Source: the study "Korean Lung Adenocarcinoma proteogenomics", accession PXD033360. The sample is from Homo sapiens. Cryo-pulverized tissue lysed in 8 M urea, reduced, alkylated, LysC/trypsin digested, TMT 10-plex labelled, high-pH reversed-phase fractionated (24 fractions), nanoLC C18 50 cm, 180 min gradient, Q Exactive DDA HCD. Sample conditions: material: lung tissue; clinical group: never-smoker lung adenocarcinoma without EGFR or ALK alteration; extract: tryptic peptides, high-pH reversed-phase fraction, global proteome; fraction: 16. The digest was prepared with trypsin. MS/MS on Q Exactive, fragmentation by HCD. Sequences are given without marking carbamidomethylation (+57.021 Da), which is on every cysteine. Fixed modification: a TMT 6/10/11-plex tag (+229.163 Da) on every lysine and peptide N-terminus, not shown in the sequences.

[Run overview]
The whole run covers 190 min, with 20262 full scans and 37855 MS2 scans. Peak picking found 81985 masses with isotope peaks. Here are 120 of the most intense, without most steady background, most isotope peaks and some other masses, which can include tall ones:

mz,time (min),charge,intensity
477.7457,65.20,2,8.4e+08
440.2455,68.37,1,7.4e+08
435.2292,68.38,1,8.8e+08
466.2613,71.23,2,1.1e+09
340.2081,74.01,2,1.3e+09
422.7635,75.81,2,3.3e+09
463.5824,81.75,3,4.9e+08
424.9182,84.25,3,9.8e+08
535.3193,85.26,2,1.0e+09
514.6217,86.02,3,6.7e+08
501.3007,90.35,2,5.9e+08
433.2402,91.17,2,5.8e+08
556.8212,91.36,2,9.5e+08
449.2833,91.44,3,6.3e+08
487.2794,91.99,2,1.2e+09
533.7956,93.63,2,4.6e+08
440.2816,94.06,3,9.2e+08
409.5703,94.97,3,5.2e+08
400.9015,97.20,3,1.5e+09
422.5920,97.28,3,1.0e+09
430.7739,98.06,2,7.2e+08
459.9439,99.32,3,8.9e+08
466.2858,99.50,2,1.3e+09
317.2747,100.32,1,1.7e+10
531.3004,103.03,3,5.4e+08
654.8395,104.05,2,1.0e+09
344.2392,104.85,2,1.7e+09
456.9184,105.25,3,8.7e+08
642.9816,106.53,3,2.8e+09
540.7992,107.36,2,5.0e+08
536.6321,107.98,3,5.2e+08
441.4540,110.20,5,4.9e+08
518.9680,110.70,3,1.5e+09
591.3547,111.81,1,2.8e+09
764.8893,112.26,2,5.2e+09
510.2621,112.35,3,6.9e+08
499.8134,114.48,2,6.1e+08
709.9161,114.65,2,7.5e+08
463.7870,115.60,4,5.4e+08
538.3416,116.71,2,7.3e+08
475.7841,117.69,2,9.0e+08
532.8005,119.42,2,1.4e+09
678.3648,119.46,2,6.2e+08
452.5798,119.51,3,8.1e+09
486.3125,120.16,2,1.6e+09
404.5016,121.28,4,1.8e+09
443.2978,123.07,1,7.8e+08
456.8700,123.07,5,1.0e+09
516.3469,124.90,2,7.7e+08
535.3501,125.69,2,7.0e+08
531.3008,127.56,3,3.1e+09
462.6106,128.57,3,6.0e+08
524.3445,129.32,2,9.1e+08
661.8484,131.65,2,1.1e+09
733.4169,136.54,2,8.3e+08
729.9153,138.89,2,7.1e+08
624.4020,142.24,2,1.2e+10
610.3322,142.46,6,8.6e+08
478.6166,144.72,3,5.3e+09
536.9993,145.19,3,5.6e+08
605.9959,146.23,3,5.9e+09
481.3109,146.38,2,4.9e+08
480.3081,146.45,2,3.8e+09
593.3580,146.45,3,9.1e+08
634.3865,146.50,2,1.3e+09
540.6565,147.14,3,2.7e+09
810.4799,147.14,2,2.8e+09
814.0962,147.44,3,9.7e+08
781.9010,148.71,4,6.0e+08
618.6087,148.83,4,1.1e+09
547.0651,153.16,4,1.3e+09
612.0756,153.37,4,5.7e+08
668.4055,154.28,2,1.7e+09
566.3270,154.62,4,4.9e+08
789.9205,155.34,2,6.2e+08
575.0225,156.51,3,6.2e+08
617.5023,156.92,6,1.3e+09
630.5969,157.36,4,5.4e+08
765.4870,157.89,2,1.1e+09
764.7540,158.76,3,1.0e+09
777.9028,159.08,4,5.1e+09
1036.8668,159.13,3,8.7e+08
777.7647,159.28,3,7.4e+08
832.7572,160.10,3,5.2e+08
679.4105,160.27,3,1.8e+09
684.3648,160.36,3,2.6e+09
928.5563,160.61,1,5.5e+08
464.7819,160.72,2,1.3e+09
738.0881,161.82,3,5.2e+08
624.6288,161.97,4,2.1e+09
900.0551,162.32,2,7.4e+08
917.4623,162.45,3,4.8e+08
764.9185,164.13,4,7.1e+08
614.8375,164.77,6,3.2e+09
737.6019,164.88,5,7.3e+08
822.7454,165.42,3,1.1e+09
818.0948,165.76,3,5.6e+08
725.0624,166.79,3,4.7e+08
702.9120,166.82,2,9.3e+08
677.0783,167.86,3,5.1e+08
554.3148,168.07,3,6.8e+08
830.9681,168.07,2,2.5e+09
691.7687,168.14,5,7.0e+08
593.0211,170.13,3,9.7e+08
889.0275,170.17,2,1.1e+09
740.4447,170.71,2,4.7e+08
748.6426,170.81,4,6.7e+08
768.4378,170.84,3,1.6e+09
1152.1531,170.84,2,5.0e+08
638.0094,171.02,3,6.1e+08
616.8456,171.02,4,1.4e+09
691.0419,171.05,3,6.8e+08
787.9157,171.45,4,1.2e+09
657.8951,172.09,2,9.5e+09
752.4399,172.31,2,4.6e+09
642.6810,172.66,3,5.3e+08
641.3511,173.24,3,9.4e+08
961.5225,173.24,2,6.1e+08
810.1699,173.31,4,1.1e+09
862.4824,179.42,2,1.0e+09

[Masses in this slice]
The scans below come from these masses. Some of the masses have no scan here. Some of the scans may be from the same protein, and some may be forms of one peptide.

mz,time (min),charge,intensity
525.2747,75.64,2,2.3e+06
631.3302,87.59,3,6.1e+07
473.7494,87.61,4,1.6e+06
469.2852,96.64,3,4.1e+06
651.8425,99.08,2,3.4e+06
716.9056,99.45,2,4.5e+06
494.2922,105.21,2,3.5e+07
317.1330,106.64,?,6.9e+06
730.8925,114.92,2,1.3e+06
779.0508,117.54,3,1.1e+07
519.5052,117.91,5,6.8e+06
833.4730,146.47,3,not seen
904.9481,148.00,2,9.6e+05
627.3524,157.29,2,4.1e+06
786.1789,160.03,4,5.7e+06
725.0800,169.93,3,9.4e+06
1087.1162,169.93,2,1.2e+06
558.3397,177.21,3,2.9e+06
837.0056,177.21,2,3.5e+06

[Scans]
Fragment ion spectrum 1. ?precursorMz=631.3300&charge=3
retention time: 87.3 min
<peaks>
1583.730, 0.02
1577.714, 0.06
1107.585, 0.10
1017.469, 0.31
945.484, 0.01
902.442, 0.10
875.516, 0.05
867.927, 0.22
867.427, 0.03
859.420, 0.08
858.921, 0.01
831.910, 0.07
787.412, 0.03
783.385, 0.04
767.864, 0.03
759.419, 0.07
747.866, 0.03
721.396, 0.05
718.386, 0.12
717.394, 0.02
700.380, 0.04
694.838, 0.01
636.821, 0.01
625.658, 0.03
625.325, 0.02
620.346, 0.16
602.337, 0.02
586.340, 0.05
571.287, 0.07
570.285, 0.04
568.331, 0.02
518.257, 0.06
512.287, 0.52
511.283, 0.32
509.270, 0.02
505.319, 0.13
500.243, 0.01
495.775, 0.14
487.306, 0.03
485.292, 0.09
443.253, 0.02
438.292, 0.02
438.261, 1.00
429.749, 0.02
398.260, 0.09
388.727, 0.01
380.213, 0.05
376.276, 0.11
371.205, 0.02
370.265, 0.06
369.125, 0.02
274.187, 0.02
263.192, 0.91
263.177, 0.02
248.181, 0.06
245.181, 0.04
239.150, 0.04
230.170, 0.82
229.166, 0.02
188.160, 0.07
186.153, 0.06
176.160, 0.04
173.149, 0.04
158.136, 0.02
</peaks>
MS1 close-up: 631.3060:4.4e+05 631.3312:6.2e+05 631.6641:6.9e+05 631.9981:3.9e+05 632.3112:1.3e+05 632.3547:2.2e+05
Matched peaks:
  376.276 y1
  505.319 y2
  620.346 y3
  388.727 y4 2+
  875.516 y5
  438.261 y5 2+
  495.775 y6 2+
  747.866 y11 2+
  783.385 y12 2+
  398.260 b2
  485.292 b3
  586.340 b4
  700.380 b5
  787.412 b6
  902.442 b7
  1017.469 b8
  636.821 b10 2+
  487.306 y2-H2O
  602.337 y3-H2O
  759.419 y4-NH3
  380.213 y4-NH3 2+
  429.749 y5-NH3 2+
  568.331 b4-H2O
  370.265 a2
  625.325 prec-H2O 3+
  625.658 prec-NH3 3+
  371.205 int DVR
  500.243 int VRDE
  230.170 whole tag
Call: PASTNSDDVRDEK (prob. 99%)
From: Glucose-6-phosphate 1-dehydrogenase (G6PD, P11413)

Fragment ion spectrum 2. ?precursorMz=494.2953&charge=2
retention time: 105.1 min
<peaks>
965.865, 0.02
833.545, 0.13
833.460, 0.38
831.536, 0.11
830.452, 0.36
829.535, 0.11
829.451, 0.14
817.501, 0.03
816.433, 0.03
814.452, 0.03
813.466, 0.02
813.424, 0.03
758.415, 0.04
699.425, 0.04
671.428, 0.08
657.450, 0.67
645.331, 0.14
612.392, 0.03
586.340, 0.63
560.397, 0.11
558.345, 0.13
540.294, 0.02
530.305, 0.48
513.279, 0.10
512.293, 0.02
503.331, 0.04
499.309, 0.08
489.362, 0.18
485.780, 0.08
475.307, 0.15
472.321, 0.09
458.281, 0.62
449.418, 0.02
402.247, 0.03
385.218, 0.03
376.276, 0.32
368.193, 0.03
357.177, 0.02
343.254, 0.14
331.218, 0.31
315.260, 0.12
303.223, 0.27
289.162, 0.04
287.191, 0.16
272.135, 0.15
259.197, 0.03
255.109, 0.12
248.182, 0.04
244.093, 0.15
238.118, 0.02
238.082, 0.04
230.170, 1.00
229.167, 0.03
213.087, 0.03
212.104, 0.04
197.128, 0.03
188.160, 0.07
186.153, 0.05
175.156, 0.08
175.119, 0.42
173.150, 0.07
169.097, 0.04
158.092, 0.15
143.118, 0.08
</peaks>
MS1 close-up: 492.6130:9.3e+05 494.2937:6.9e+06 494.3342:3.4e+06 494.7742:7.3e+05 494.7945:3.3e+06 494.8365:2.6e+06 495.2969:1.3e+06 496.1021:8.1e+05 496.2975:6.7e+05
Matched peaks:
  175.119 y1
  289.162 y2
  402.247 y3
  530.305 y5
  645.331 y6
  343.254 b1
  458.281 b2
  586.340 b4
  699.425 b5
  813.466 b6
  158.092 y1-NH3
  272.135 y2-NH3
  385.218 y3-NH3
  513.279 y5-NH3
  315.260 a1
  558.345 a4
  671.428 a5
  485.780 prec-NH3 2+
  244.093 int DGA
  357.177 int DGAL
  230.170 whole tag
Call: LDGALNR (prob. 80%); else LDGAINR (prob. 10%)
Leucine and isoleucine cannot be told apart here.
From: Phosphorylase b kinase regulatory subunit alpha, skeletal muscle isoform (PHKA1, P46020) (or a close relative)

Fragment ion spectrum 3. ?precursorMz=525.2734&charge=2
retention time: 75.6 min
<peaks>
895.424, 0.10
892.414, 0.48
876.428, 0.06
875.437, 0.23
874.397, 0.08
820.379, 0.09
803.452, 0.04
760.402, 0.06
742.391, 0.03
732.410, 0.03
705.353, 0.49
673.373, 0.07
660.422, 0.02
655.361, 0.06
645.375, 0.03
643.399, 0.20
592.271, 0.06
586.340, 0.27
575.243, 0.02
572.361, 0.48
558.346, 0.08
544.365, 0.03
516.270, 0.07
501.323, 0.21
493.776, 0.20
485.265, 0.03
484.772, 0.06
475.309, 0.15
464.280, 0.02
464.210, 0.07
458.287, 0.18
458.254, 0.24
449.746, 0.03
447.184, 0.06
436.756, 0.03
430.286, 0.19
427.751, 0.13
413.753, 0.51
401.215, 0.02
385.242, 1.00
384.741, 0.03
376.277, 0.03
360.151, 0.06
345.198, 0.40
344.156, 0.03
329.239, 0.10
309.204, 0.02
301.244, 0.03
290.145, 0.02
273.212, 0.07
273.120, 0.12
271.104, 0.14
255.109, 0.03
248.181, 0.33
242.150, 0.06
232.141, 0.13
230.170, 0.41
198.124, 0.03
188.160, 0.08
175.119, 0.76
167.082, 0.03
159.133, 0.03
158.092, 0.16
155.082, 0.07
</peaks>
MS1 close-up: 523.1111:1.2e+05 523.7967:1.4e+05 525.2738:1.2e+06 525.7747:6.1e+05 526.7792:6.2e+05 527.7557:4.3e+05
Matched peaks:
  175.119 y1
  290.145 y2
  464.210 y4
  592.271 y5
  705.353 y6
  345.198 b1
  586.340 b3
  673.373 b4
  760.402 b5
  875.437 b6
  158.092 y1-NH3
  273.120 y2-NH3
  360.151 y3-NH3
  447.184 y4-NH3
  575.243 y5-NH3
  655.361 b4-H2O
  742.391 b5-H2O
  430.286 a2
  558.346 a3
  645.375 a4
  732.410 a5
  516.270 prec-H2O 2+
  230.170 whole tag
Call: DLQSSDR (prob. 99%)
From: Glucose-6-phosphate 1-dehydrogenase (G6PD, P11413)

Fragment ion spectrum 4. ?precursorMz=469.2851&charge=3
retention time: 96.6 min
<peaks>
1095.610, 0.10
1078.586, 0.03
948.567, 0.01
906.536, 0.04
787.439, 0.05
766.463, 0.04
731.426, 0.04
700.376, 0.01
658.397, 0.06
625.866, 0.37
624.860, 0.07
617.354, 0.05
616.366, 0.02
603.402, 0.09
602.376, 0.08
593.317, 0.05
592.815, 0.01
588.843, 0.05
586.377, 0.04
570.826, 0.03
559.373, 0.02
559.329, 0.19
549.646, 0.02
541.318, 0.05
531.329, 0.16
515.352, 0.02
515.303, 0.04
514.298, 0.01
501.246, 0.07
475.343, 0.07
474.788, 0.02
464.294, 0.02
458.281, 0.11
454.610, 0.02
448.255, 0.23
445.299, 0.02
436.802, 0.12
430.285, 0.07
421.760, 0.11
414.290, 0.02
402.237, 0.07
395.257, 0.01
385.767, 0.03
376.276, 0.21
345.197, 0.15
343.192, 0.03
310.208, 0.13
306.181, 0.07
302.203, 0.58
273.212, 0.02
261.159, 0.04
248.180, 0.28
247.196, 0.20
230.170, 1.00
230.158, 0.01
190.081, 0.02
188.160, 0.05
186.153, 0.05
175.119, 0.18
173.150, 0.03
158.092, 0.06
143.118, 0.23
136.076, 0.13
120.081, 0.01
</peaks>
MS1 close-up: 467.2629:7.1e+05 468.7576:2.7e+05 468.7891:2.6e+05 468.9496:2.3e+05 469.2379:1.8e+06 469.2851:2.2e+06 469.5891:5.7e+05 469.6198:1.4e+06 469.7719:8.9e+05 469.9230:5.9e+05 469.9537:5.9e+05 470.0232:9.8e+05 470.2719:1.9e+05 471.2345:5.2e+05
Matched peaks:
  175.119 y1
  310.208 y3 2+
  948.567 y6
  474.788 y6 2+
  531.329 y7 2+
  345.197 b1
  458.281 b2
  559.329 b3
  658.397 b4
  787.439 b5
  616.366 b7 2+
  158.092 y1-NH3
  515.352 y2-NH3
  602.376 y3-NH3
  731.426 y4-NH3
  541.318 b3-H2O
  430.285 a2
  230.170 whole tag
Call: DITVESKR (prob. 99%)
From: Translin-associated protein X (TSNAX, Q99598)

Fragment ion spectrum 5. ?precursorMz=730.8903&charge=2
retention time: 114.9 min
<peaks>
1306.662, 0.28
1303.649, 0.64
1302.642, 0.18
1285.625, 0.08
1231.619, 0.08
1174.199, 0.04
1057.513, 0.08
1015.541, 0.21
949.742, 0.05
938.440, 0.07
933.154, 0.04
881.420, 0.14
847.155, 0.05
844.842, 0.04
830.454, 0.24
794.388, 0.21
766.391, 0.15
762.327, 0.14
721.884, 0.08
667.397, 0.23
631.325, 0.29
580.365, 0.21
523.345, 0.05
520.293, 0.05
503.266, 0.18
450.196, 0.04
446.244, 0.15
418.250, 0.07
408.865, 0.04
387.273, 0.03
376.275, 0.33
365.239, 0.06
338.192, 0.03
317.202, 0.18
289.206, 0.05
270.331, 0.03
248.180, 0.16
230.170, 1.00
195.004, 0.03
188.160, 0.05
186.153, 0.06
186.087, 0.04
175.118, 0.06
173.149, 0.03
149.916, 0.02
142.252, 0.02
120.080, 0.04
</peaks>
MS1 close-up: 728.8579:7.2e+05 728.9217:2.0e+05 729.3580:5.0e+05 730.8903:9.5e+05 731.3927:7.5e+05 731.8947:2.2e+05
Matched peaks:
  376.275 y1
  523.345 y2
  580.365 y3
  667.397 y4
  830.454 y5
  1015.541 y7
  317.202 b1
  446.244 b2
  503.266 b3
  631.325 b4
  794.388 b5
  881.420 b6
  938.440 b7
  289.206 a1
  418.250 a2
  766.391 a5
  721.884 prec-H2O 2+
  186.087 int GQ
  120.080 immonium F
  230.170 whole tag
Call: SEGQYSGFK (prob. 99%)
From: P2X purinoceptor 7 (P2RX7, Q99572)

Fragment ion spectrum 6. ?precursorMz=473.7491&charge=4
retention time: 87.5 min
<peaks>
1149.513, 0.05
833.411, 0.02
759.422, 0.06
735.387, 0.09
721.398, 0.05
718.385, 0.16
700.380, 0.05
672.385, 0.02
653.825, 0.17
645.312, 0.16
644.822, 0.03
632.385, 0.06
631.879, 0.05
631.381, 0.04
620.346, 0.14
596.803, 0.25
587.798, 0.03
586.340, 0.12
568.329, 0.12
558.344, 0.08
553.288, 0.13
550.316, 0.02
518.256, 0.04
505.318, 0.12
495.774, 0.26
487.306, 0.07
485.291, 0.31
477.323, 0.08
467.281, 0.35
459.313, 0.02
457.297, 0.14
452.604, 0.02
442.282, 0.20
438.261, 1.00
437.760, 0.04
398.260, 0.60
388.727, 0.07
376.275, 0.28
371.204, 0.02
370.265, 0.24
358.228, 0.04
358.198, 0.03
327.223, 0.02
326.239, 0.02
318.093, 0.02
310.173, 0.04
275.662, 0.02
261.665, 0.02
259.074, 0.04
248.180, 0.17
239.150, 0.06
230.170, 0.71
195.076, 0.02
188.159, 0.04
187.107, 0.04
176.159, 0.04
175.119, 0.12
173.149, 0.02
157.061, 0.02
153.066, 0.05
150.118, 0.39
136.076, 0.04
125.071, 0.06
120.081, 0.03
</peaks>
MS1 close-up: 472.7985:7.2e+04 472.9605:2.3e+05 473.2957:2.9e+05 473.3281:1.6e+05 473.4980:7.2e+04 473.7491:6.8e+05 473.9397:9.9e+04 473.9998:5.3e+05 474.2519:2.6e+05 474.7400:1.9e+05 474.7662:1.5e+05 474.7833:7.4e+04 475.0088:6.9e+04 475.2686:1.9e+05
Same neutral mass as scan 1, in a different charge state and at about the same time. The peaks in common include that scan's b4, b5, y1, y2, y3, y4 2+, y5 2+ and y6 2+.
Matched peaks:
  376.275 y1
  505.318 y2
  620.346 y3
  388.727 y4 2+
  438.261 y5 2+
  495.774 y6 2+
  553.288 y7 2+
  596.803 y8 2+
  653.825 y9 2+
  327.223 b1
  398.260 b2
  485.291 b3
  586.340 b4
  700.380 b5
  487.306 y2-H2O
  759.422 y4-NH3
  587.798 y8-H2O 2+
  644.822 y9-H2O 2+
  645.312 y9-NH3 2+
  467.281 b3-H2O
  568.329 b4-H2O
  370.265 a2
  457.297 a3
  558.344 a4
  672.385 a5
  318.093 int SDD
  371.204 int DVR
  230.170 whole tag
Call: PASTNSDDVRDEK (prob. 99%)
From: Glucose-6-phosphate 1-dehydrogenase (G6PD, P11413)

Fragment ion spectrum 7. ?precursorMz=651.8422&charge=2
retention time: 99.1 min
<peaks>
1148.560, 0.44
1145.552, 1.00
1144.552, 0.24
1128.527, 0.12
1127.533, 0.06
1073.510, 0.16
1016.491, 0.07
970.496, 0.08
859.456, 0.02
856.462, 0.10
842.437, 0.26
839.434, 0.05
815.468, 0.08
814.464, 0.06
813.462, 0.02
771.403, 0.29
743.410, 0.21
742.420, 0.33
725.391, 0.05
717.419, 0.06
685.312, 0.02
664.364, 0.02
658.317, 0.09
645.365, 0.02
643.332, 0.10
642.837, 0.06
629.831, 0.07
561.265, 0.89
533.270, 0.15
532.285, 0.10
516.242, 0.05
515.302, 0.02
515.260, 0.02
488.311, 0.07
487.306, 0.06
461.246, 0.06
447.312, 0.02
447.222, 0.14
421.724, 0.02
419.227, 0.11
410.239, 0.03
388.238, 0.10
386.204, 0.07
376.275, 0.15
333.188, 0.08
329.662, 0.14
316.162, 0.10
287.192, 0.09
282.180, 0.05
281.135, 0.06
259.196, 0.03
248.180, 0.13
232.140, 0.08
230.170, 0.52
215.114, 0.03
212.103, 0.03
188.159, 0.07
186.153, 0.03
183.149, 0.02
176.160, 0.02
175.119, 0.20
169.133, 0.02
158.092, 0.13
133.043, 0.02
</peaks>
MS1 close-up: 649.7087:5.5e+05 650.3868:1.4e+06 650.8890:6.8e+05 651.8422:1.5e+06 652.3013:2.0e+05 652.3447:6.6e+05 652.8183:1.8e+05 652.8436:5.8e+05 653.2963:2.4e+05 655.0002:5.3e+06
Matched peaks:
  175.119 y1
  232.140 y2
  333.188 y3
  461.246 y4
  532.285 y5
  645.365 y6
  742.420 y7
  856.462 y8
  1016.491 y9
  287.192 b1
  447.222 b2
  561.265 b3
  658.317 b4
  771.403 b5
  842.437 b6
  970.496 b7
  158.092 y1-NH3
  215.114 y2-NH3
  316.162 y3-NH3
  515.260 y5-NH3
  725.391 y7-NH3
  839.434 y8-NH3
  259.196 a1
  419.227 a2
  533.270 a3
  743.410 a5
  642.837 prec-H2O 2+
  643.332 prec-NH3 2+
  212.103 int NP
  282.180 int PLA
  410.239 int PLAQ
  133.043 immonium C(cam)
  230.170 whole tag
Call: GCNPLAQTGR (prob. 99%)
From: Rhophilin-2 (RHPN2, Q8IUC4)

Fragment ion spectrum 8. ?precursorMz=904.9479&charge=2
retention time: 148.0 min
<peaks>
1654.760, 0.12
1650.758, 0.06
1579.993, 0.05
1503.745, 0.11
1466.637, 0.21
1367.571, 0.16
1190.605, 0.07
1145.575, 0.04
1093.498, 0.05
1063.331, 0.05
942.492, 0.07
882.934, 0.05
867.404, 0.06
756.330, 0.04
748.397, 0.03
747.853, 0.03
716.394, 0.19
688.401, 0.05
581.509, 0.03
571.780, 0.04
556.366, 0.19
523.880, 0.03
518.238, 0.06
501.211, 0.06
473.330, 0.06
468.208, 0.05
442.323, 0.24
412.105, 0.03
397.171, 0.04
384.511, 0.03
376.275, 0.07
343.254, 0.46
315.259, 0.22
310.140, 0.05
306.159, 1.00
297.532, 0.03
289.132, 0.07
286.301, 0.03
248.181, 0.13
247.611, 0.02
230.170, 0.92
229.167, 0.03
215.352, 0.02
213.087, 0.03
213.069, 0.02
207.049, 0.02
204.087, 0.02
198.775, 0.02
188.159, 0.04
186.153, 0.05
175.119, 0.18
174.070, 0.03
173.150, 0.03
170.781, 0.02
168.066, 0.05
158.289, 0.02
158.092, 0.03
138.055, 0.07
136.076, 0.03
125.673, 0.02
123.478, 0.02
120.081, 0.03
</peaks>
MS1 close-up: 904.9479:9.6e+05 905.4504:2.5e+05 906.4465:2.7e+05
Matched peaks:
  175.119 y1
  306.159 y2
  518.238 y4
  867.404 y7
  1093.498 y9
  1367.571 y11
  1466.637 y12
  343.254 b1
  442.323 b2
  556.366 b3
  716.394 b4
  942.492 b6
  1190.605 b8
  1503.745 b11
  158.092 y1-NH3
  289.132 y2-NH3
  501.211 y4-NH3
  315.259 a1
  688.401 a4
  213.087 int PD
  120.081 immonium F
  230.170 whole tag
Call: LVNCPETFTPDMR (prob. 99%)
From: Pyruvate dehydrogenase phosphatase regulatory subunit, mitochondrial (PDPR, Q8NCN5)

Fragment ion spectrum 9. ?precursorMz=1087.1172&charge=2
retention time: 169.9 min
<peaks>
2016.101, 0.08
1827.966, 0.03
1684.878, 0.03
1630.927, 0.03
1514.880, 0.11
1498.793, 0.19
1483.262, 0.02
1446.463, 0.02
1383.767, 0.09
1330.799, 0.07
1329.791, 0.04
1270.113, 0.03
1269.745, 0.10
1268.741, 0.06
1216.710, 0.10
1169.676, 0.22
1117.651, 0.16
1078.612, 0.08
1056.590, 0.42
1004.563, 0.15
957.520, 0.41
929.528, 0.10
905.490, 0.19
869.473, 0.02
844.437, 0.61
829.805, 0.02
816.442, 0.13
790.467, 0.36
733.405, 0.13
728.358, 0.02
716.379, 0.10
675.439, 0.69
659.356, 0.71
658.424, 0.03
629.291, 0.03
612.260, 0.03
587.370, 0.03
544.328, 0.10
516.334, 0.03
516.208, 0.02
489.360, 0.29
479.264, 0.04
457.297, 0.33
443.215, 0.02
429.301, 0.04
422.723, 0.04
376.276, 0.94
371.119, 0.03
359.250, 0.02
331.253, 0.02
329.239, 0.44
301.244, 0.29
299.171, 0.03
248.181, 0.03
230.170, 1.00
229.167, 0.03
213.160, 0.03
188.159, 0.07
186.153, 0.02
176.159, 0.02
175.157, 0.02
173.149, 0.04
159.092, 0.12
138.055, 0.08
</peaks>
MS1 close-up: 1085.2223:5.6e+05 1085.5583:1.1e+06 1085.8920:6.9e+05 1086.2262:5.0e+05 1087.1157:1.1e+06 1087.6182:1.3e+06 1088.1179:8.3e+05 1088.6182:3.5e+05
Matched peaks:
  376.276 y1
  489.360 y2
  675.439 y3
  790.467 y4
  905.490 y5
  1004.563 y6
  1117.651 y7
  1216.710 y8
  1329.791 y9
  1514.880 y11
  329.239 b1
  457.297 b2
  544.328 b3
  659.356 b4
  716.379 b5
  844.437 b6
  957.520 b7
  1056.590 b8
  1169.676 b9
  1268.741 b10
  1383.767 b11
  1498.793 b12
  1684.878 b13
  359.250 y1-NH3
  1827.966 y14-NH3
  301.244 a1
  429.301 a2
  516.334 a3
  816.442 a6
  929.528 a7
  1078.612 prec-NH3 2+
  213.160 int IV
  299.171 int GQI
  443.215 int LVDD
  516.208 int VDDW
  159.092 immonium W
  230.170 whole tag
  1269.745 b10 13C
Call: VQSDGQIVLVDDWIK (prob. 99%)
From: ATP-dependent RNA helicase A (DHX9, Q08211)

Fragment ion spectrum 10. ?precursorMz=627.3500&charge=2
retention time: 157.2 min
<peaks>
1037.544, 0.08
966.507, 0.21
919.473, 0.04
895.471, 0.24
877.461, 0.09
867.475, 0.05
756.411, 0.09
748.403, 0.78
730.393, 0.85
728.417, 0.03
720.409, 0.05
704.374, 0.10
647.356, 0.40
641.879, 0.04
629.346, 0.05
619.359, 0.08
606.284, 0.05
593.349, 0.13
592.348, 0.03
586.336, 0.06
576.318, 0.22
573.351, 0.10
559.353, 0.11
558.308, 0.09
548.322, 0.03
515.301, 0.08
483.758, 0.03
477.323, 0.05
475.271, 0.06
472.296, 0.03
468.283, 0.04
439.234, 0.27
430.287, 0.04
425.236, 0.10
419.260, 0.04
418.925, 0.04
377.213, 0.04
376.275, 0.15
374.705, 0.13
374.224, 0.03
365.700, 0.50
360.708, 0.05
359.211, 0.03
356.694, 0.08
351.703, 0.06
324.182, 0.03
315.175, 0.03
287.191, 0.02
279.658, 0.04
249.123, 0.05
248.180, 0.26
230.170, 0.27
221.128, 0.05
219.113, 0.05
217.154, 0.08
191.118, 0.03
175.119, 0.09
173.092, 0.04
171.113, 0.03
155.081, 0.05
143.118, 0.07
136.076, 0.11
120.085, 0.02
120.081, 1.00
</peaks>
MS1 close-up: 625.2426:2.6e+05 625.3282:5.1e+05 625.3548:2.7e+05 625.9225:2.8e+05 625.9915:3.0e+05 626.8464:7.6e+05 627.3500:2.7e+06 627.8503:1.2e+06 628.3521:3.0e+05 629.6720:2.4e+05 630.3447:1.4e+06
Matched peaks:
  217.154 y2
  287.191 b1
  374.224 b2
  475.271 b3
  576.318 b4
  647.356 b5
  748.403 b6
  895.471 b7
  966.507 b8
  1037.544 b9
  558.308 b4-H2O
  629.346 b5-H2O
  730.393 b6-H2O
  877.461 b7-H2O
  548.322 a4
  619.359 a5
  720.409 a6
  867.475 a7
  143.118 int AV-CO
  155.081 int TA-H2O
  171.113 int AV
  173.092 int TA
  191.118 int FA-CO
  219.113 int FA
  221.128 int TF-CO
  249.123 int TF
  120.081 immonium F
  230.170 whole tag
Call: GSTTATFAAVV (prob. 99%)
From: Glucose-6-phosphate 1-dehydrogenase (G6PD, P11413)

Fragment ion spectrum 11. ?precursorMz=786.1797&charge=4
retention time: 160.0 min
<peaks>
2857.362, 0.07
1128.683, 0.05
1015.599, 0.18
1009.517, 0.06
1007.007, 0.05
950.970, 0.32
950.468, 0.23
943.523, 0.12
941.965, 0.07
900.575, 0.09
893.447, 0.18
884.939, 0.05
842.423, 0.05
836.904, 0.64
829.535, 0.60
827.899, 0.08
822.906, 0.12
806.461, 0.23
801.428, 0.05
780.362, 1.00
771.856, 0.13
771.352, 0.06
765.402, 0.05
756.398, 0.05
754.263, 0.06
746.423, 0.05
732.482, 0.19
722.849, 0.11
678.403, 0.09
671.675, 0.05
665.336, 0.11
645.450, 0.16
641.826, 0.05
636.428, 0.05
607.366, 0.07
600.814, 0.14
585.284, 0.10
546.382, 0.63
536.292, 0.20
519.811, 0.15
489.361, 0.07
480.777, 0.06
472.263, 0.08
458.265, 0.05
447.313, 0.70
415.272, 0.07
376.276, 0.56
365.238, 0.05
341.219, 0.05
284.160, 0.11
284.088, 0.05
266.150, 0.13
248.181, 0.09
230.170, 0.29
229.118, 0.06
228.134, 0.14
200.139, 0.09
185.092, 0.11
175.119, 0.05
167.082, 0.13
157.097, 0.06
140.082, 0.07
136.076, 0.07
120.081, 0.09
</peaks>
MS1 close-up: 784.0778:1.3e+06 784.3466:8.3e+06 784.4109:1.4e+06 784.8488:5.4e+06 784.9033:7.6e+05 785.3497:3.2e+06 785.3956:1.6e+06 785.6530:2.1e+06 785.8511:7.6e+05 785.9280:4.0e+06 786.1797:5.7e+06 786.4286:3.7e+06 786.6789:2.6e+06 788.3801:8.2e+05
Matched peaks:
  376.276 y1
  447.313 y2
  546.382 y3
  645.450 y4
  732.482 y5
  829.535 y6
  415.272 y6 2+
  900.575 y7
  1015.599 y8
  1128.683 y9
  607.366 b3
  678.403 b4
  806.461 b5
  943.523 b6
  472.263 b6 2+
  536.292 b7 2+
  600.814 b8 2+
  665.336 b9 2+
  722.849 b10 2+
  780.362 b11 2+
  836.904 b12 2+
  893.447 b13 2+
  950.468 b14 2+
  1007.007 b15 2+
  771.352 b11-H2O 2+
  771.856 b11-NH3 2+
  827.899 b12-H2O 2+
  884.939 b13-NH3 2+
  157.097 int PS-CO
  167.082 int PS-H2O
  185.092 int PS
  200.139 int LN-CO
  228.134 int LN
  229.118 int DL
  266.150 int PSV-H2O
  284.160 int PSV
  341.219 int LLN
  136.076 immonium Y
  230.170 whole tag
  950.970 b14 2+ 13C
Call: LTYAQHQEEDDLLNLIDAPSVVAK selected as M+1 (prob. 99%)
From: Rhophilin-2 (RHPN2, Q8IUC4)

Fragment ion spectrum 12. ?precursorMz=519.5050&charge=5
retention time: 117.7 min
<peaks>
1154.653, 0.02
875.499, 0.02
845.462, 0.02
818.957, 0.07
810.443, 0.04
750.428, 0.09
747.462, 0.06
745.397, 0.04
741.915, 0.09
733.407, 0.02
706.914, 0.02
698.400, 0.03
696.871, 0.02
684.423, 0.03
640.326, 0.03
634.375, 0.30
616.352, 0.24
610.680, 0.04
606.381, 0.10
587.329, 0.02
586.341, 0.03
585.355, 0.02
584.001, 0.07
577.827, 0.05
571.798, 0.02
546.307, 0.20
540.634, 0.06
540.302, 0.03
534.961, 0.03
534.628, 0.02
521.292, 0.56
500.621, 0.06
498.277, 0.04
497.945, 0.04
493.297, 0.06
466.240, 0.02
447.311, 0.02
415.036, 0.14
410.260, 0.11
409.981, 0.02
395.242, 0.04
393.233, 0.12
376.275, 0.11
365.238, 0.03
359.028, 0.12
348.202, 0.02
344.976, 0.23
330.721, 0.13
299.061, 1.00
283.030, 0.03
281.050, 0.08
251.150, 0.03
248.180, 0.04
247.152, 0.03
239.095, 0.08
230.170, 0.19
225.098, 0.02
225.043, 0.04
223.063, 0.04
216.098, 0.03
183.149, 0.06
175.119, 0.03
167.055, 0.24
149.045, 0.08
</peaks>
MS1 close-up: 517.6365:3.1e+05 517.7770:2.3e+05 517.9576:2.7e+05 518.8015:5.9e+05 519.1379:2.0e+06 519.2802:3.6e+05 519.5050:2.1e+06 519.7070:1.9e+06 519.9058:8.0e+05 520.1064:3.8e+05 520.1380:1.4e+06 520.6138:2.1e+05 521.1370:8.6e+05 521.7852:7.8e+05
Matched peaks:
  376.275 y1
  330.721 y3 2+
  395.242 y4 2+
  586.341 y7 2+
  706.914 y9 2+
  750.428 y10 2+
  500.621 y10 3+
  818.957 y11 2+
  546.307 y11 3+
  875.499 y12 2+
  584.001 y12 3+
  616.352 y13 3+
  393.233 b1
  521.292 b2
  634.375 b3
  747.462 b4
  1154.653 y7-NH3
  577.827 y7-NH3 2+
  698.400 y9-NH3 2+
  741.915 y10-NH3 2+
  810.443 y11-NH3 2+
  365.238 a1
  493.297 a2
  606.381 a3
  216.098 int SQ
  225.098 int HS
  251.150 int LH
  348.202 int PLH
  466.240 int LHSQ
  230.170 whole tag
Call: YQILPLHSQIPREEQRK (prob. 99%)
From: ATP-dependent RNA helicase A (DHX9, Q08211)

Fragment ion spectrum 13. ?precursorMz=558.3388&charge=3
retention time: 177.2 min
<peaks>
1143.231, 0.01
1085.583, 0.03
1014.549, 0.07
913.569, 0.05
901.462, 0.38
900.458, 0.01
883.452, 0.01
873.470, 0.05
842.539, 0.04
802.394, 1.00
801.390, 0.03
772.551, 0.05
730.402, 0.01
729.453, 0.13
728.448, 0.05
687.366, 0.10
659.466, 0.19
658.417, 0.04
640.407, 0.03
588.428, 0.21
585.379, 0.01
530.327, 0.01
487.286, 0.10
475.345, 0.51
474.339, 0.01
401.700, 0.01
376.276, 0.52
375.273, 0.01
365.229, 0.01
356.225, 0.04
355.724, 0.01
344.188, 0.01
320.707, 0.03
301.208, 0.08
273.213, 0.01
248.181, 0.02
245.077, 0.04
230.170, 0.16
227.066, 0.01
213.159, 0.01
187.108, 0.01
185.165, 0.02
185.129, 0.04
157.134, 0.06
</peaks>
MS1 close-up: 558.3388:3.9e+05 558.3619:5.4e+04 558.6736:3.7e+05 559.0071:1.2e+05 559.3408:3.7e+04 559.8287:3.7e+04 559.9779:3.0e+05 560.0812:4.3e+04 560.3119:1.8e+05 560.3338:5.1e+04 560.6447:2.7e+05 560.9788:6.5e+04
Matched peaks:
  376.276 y1
  475.345 y2
  588.428 y3
  659.466 y4
  772.551 y5
  301.208 b1
  487.286 b2
  687.366 b4
  802.394 b5
  901.462 b6
  1014.549 b7
  1085.583 b8
  883.452 b6-H2O
  273.213 a1
  530.327 a3
  873.470 a6
  157.134 int LA-CO
  185.129 int LA
  185.165 int VL-CO
  213.159 int VL
  227.066 int ED-H2O
  245.077 int ED
  230.170 whole tag
Call: AWAEDVLALVK (prob. 99%)
From: 1-phosphatidylinositol 4,5-bisphosphate phosphodiesterase beta-2 (PLCB2, Q00722)

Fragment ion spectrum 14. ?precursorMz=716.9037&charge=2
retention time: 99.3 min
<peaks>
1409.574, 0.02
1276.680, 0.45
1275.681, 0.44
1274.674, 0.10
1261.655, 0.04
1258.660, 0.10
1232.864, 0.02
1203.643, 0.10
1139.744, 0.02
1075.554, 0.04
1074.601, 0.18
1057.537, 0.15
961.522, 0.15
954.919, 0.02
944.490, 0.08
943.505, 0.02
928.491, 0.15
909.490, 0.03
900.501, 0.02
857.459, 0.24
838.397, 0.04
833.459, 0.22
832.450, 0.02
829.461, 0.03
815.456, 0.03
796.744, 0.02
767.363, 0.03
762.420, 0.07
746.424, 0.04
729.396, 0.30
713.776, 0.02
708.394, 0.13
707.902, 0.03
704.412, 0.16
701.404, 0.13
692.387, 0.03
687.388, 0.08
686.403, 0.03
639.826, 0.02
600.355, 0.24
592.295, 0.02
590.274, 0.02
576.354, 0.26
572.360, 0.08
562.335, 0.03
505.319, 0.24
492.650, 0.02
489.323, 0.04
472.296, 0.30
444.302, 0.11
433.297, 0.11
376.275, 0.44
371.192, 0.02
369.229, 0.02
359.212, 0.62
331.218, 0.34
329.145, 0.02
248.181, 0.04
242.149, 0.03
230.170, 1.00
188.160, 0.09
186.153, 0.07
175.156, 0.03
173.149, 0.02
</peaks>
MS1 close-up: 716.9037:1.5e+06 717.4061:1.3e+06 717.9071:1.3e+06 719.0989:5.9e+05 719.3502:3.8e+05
Matched peaks:
  376.275 y1
  505.319 y2
  576.354 y3
  704.412 y4
  833.459 y5
  961.522 y6
  1074.601 y7
  359.212 b1
  472.296 b2
  600.355 b3
  729.396 b4
  857.459 b5
  928.491 b6
  1057.537 b7
  686.403 y4-H2O
  687.388 y4-NH3
  943.505 y6-H2O
  944.490 y6-NH3
  331.218 a1
  444.302 a2
  572.360 a3
  701.404 a4
  829.461 a5
  900.501 a6
  707.902 prec-H2O 2+
  708.394 prec-NH3 2+
  242.149 int LQ
  329.145 int EQA
  371.192 int LQE
  230.170 whole tag
Call: ELQEQAEK (prob. 99%)
From: Deubiquitinating protein VCPIP1 (VCPIP1, Q96JH7)

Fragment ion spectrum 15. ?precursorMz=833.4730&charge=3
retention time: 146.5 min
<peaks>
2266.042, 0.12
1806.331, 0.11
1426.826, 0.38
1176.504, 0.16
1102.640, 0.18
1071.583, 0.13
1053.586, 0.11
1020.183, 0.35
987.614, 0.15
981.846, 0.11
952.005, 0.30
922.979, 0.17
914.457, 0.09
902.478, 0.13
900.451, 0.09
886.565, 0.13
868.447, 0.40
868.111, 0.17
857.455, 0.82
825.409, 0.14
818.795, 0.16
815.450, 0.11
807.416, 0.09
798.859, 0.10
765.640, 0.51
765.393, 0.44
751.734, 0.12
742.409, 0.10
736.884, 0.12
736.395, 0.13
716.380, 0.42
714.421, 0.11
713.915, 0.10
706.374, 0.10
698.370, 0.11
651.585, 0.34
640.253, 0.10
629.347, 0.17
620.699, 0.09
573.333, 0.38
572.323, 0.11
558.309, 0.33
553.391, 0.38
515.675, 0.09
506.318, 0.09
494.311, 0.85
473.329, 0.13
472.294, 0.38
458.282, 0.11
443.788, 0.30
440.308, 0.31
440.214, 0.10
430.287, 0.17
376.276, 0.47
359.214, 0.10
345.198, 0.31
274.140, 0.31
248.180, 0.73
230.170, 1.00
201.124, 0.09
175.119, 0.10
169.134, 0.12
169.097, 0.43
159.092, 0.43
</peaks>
Matched peaks:
  376.276 y1
  886.565 y6
  443.788 y6 2+
  987.614 y7
  494.311 y7 2+
  1102.640 y8
  1426.826 y11
  713.915 y11 2+
  345.198 b1
  458.282 b2
  572.323 b3
  629.347 b4
  857.455 b6
  1071.583 b8
  1053.586 b8-H2O
  430.287 a2
  440.214 int PVQD
  230.170 whole tag
  714.421 y11 2+ 13C
Call: DLNGIDLTPVQDTPVASRK selected as M+1 (prob. 99%)
From: Axin interactor, dorsalization-associated protein (AIDA, Q96BJ3)

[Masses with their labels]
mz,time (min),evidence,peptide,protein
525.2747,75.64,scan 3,DLQSSDR,G6PD
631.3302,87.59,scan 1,PASTNSDDVRDEK,G6PD
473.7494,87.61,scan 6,PASTNSDDVRDEK,G6PD
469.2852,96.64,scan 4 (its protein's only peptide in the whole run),DITVESKR,TSNAX (rests on one peptide)
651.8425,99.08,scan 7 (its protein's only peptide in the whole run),GCNPLAQTGR,RHPN2 (rests on one peptide)
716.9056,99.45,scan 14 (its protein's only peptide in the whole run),ELQEQAEK,VCPIP1 (rests on one peptide)
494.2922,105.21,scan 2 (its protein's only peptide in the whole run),LDGALNR (I or L uncertain),PHKA1 (or a close relative) (rests on one peptide)
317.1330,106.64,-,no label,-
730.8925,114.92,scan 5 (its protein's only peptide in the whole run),SEGQYSGFK,P2RX7 (rests on one peptide)
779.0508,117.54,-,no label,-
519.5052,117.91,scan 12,YQILPLHSQIPREEQRK,DHX9
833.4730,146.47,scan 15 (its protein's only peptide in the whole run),DLNGIDLTPVQDTPVASRK selected as M+1,AIDA (rests on one peptide)
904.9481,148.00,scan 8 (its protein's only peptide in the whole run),LVNCPETFTPDMR,PDPR (rests on one peptide)
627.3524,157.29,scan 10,GSTTATFAAVV,G6PD
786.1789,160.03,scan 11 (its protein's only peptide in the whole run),LTYAQHQEEDDLLNLIDAPSVVAK selected as M+1,RHPN2 (rests on one peptide)
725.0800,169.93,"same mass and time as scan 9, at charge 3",VQSDGQIVLVDDWIK,DHX9
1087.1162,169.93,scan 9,VQSDGQIVLVDDWIK,DHX9
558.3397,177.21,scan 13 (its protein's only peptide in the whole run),AWAEDVLALVK,PLCB2 (rests on one peptide)
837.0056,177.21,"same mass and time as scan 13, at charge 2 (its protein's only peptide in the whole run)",AWAEDVLALVK,PLCB2 (rests on one peptide)

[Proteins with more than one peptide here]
- Scans 1, 3, 6 and 10: 3 peptides of Glucose-6-phosphate 1-dehydrogenase (G6PD, P11413). These scans cover residues 176-182, 276-288 and 331-341 of its 515 residues.
- Scans 7 and 11: 2 peptides of Rhophilin-2 (RHPN2, Q8IUC4). These scans cover residues 24-33 and 452-475 of its 686 residues.
- Scans 9 and 12: 2 peptides of ATP-dependent RNA helicase A (DHX9, Q08211). These scans cover residues 681-697 and 1075-1089 of its 1270 residues.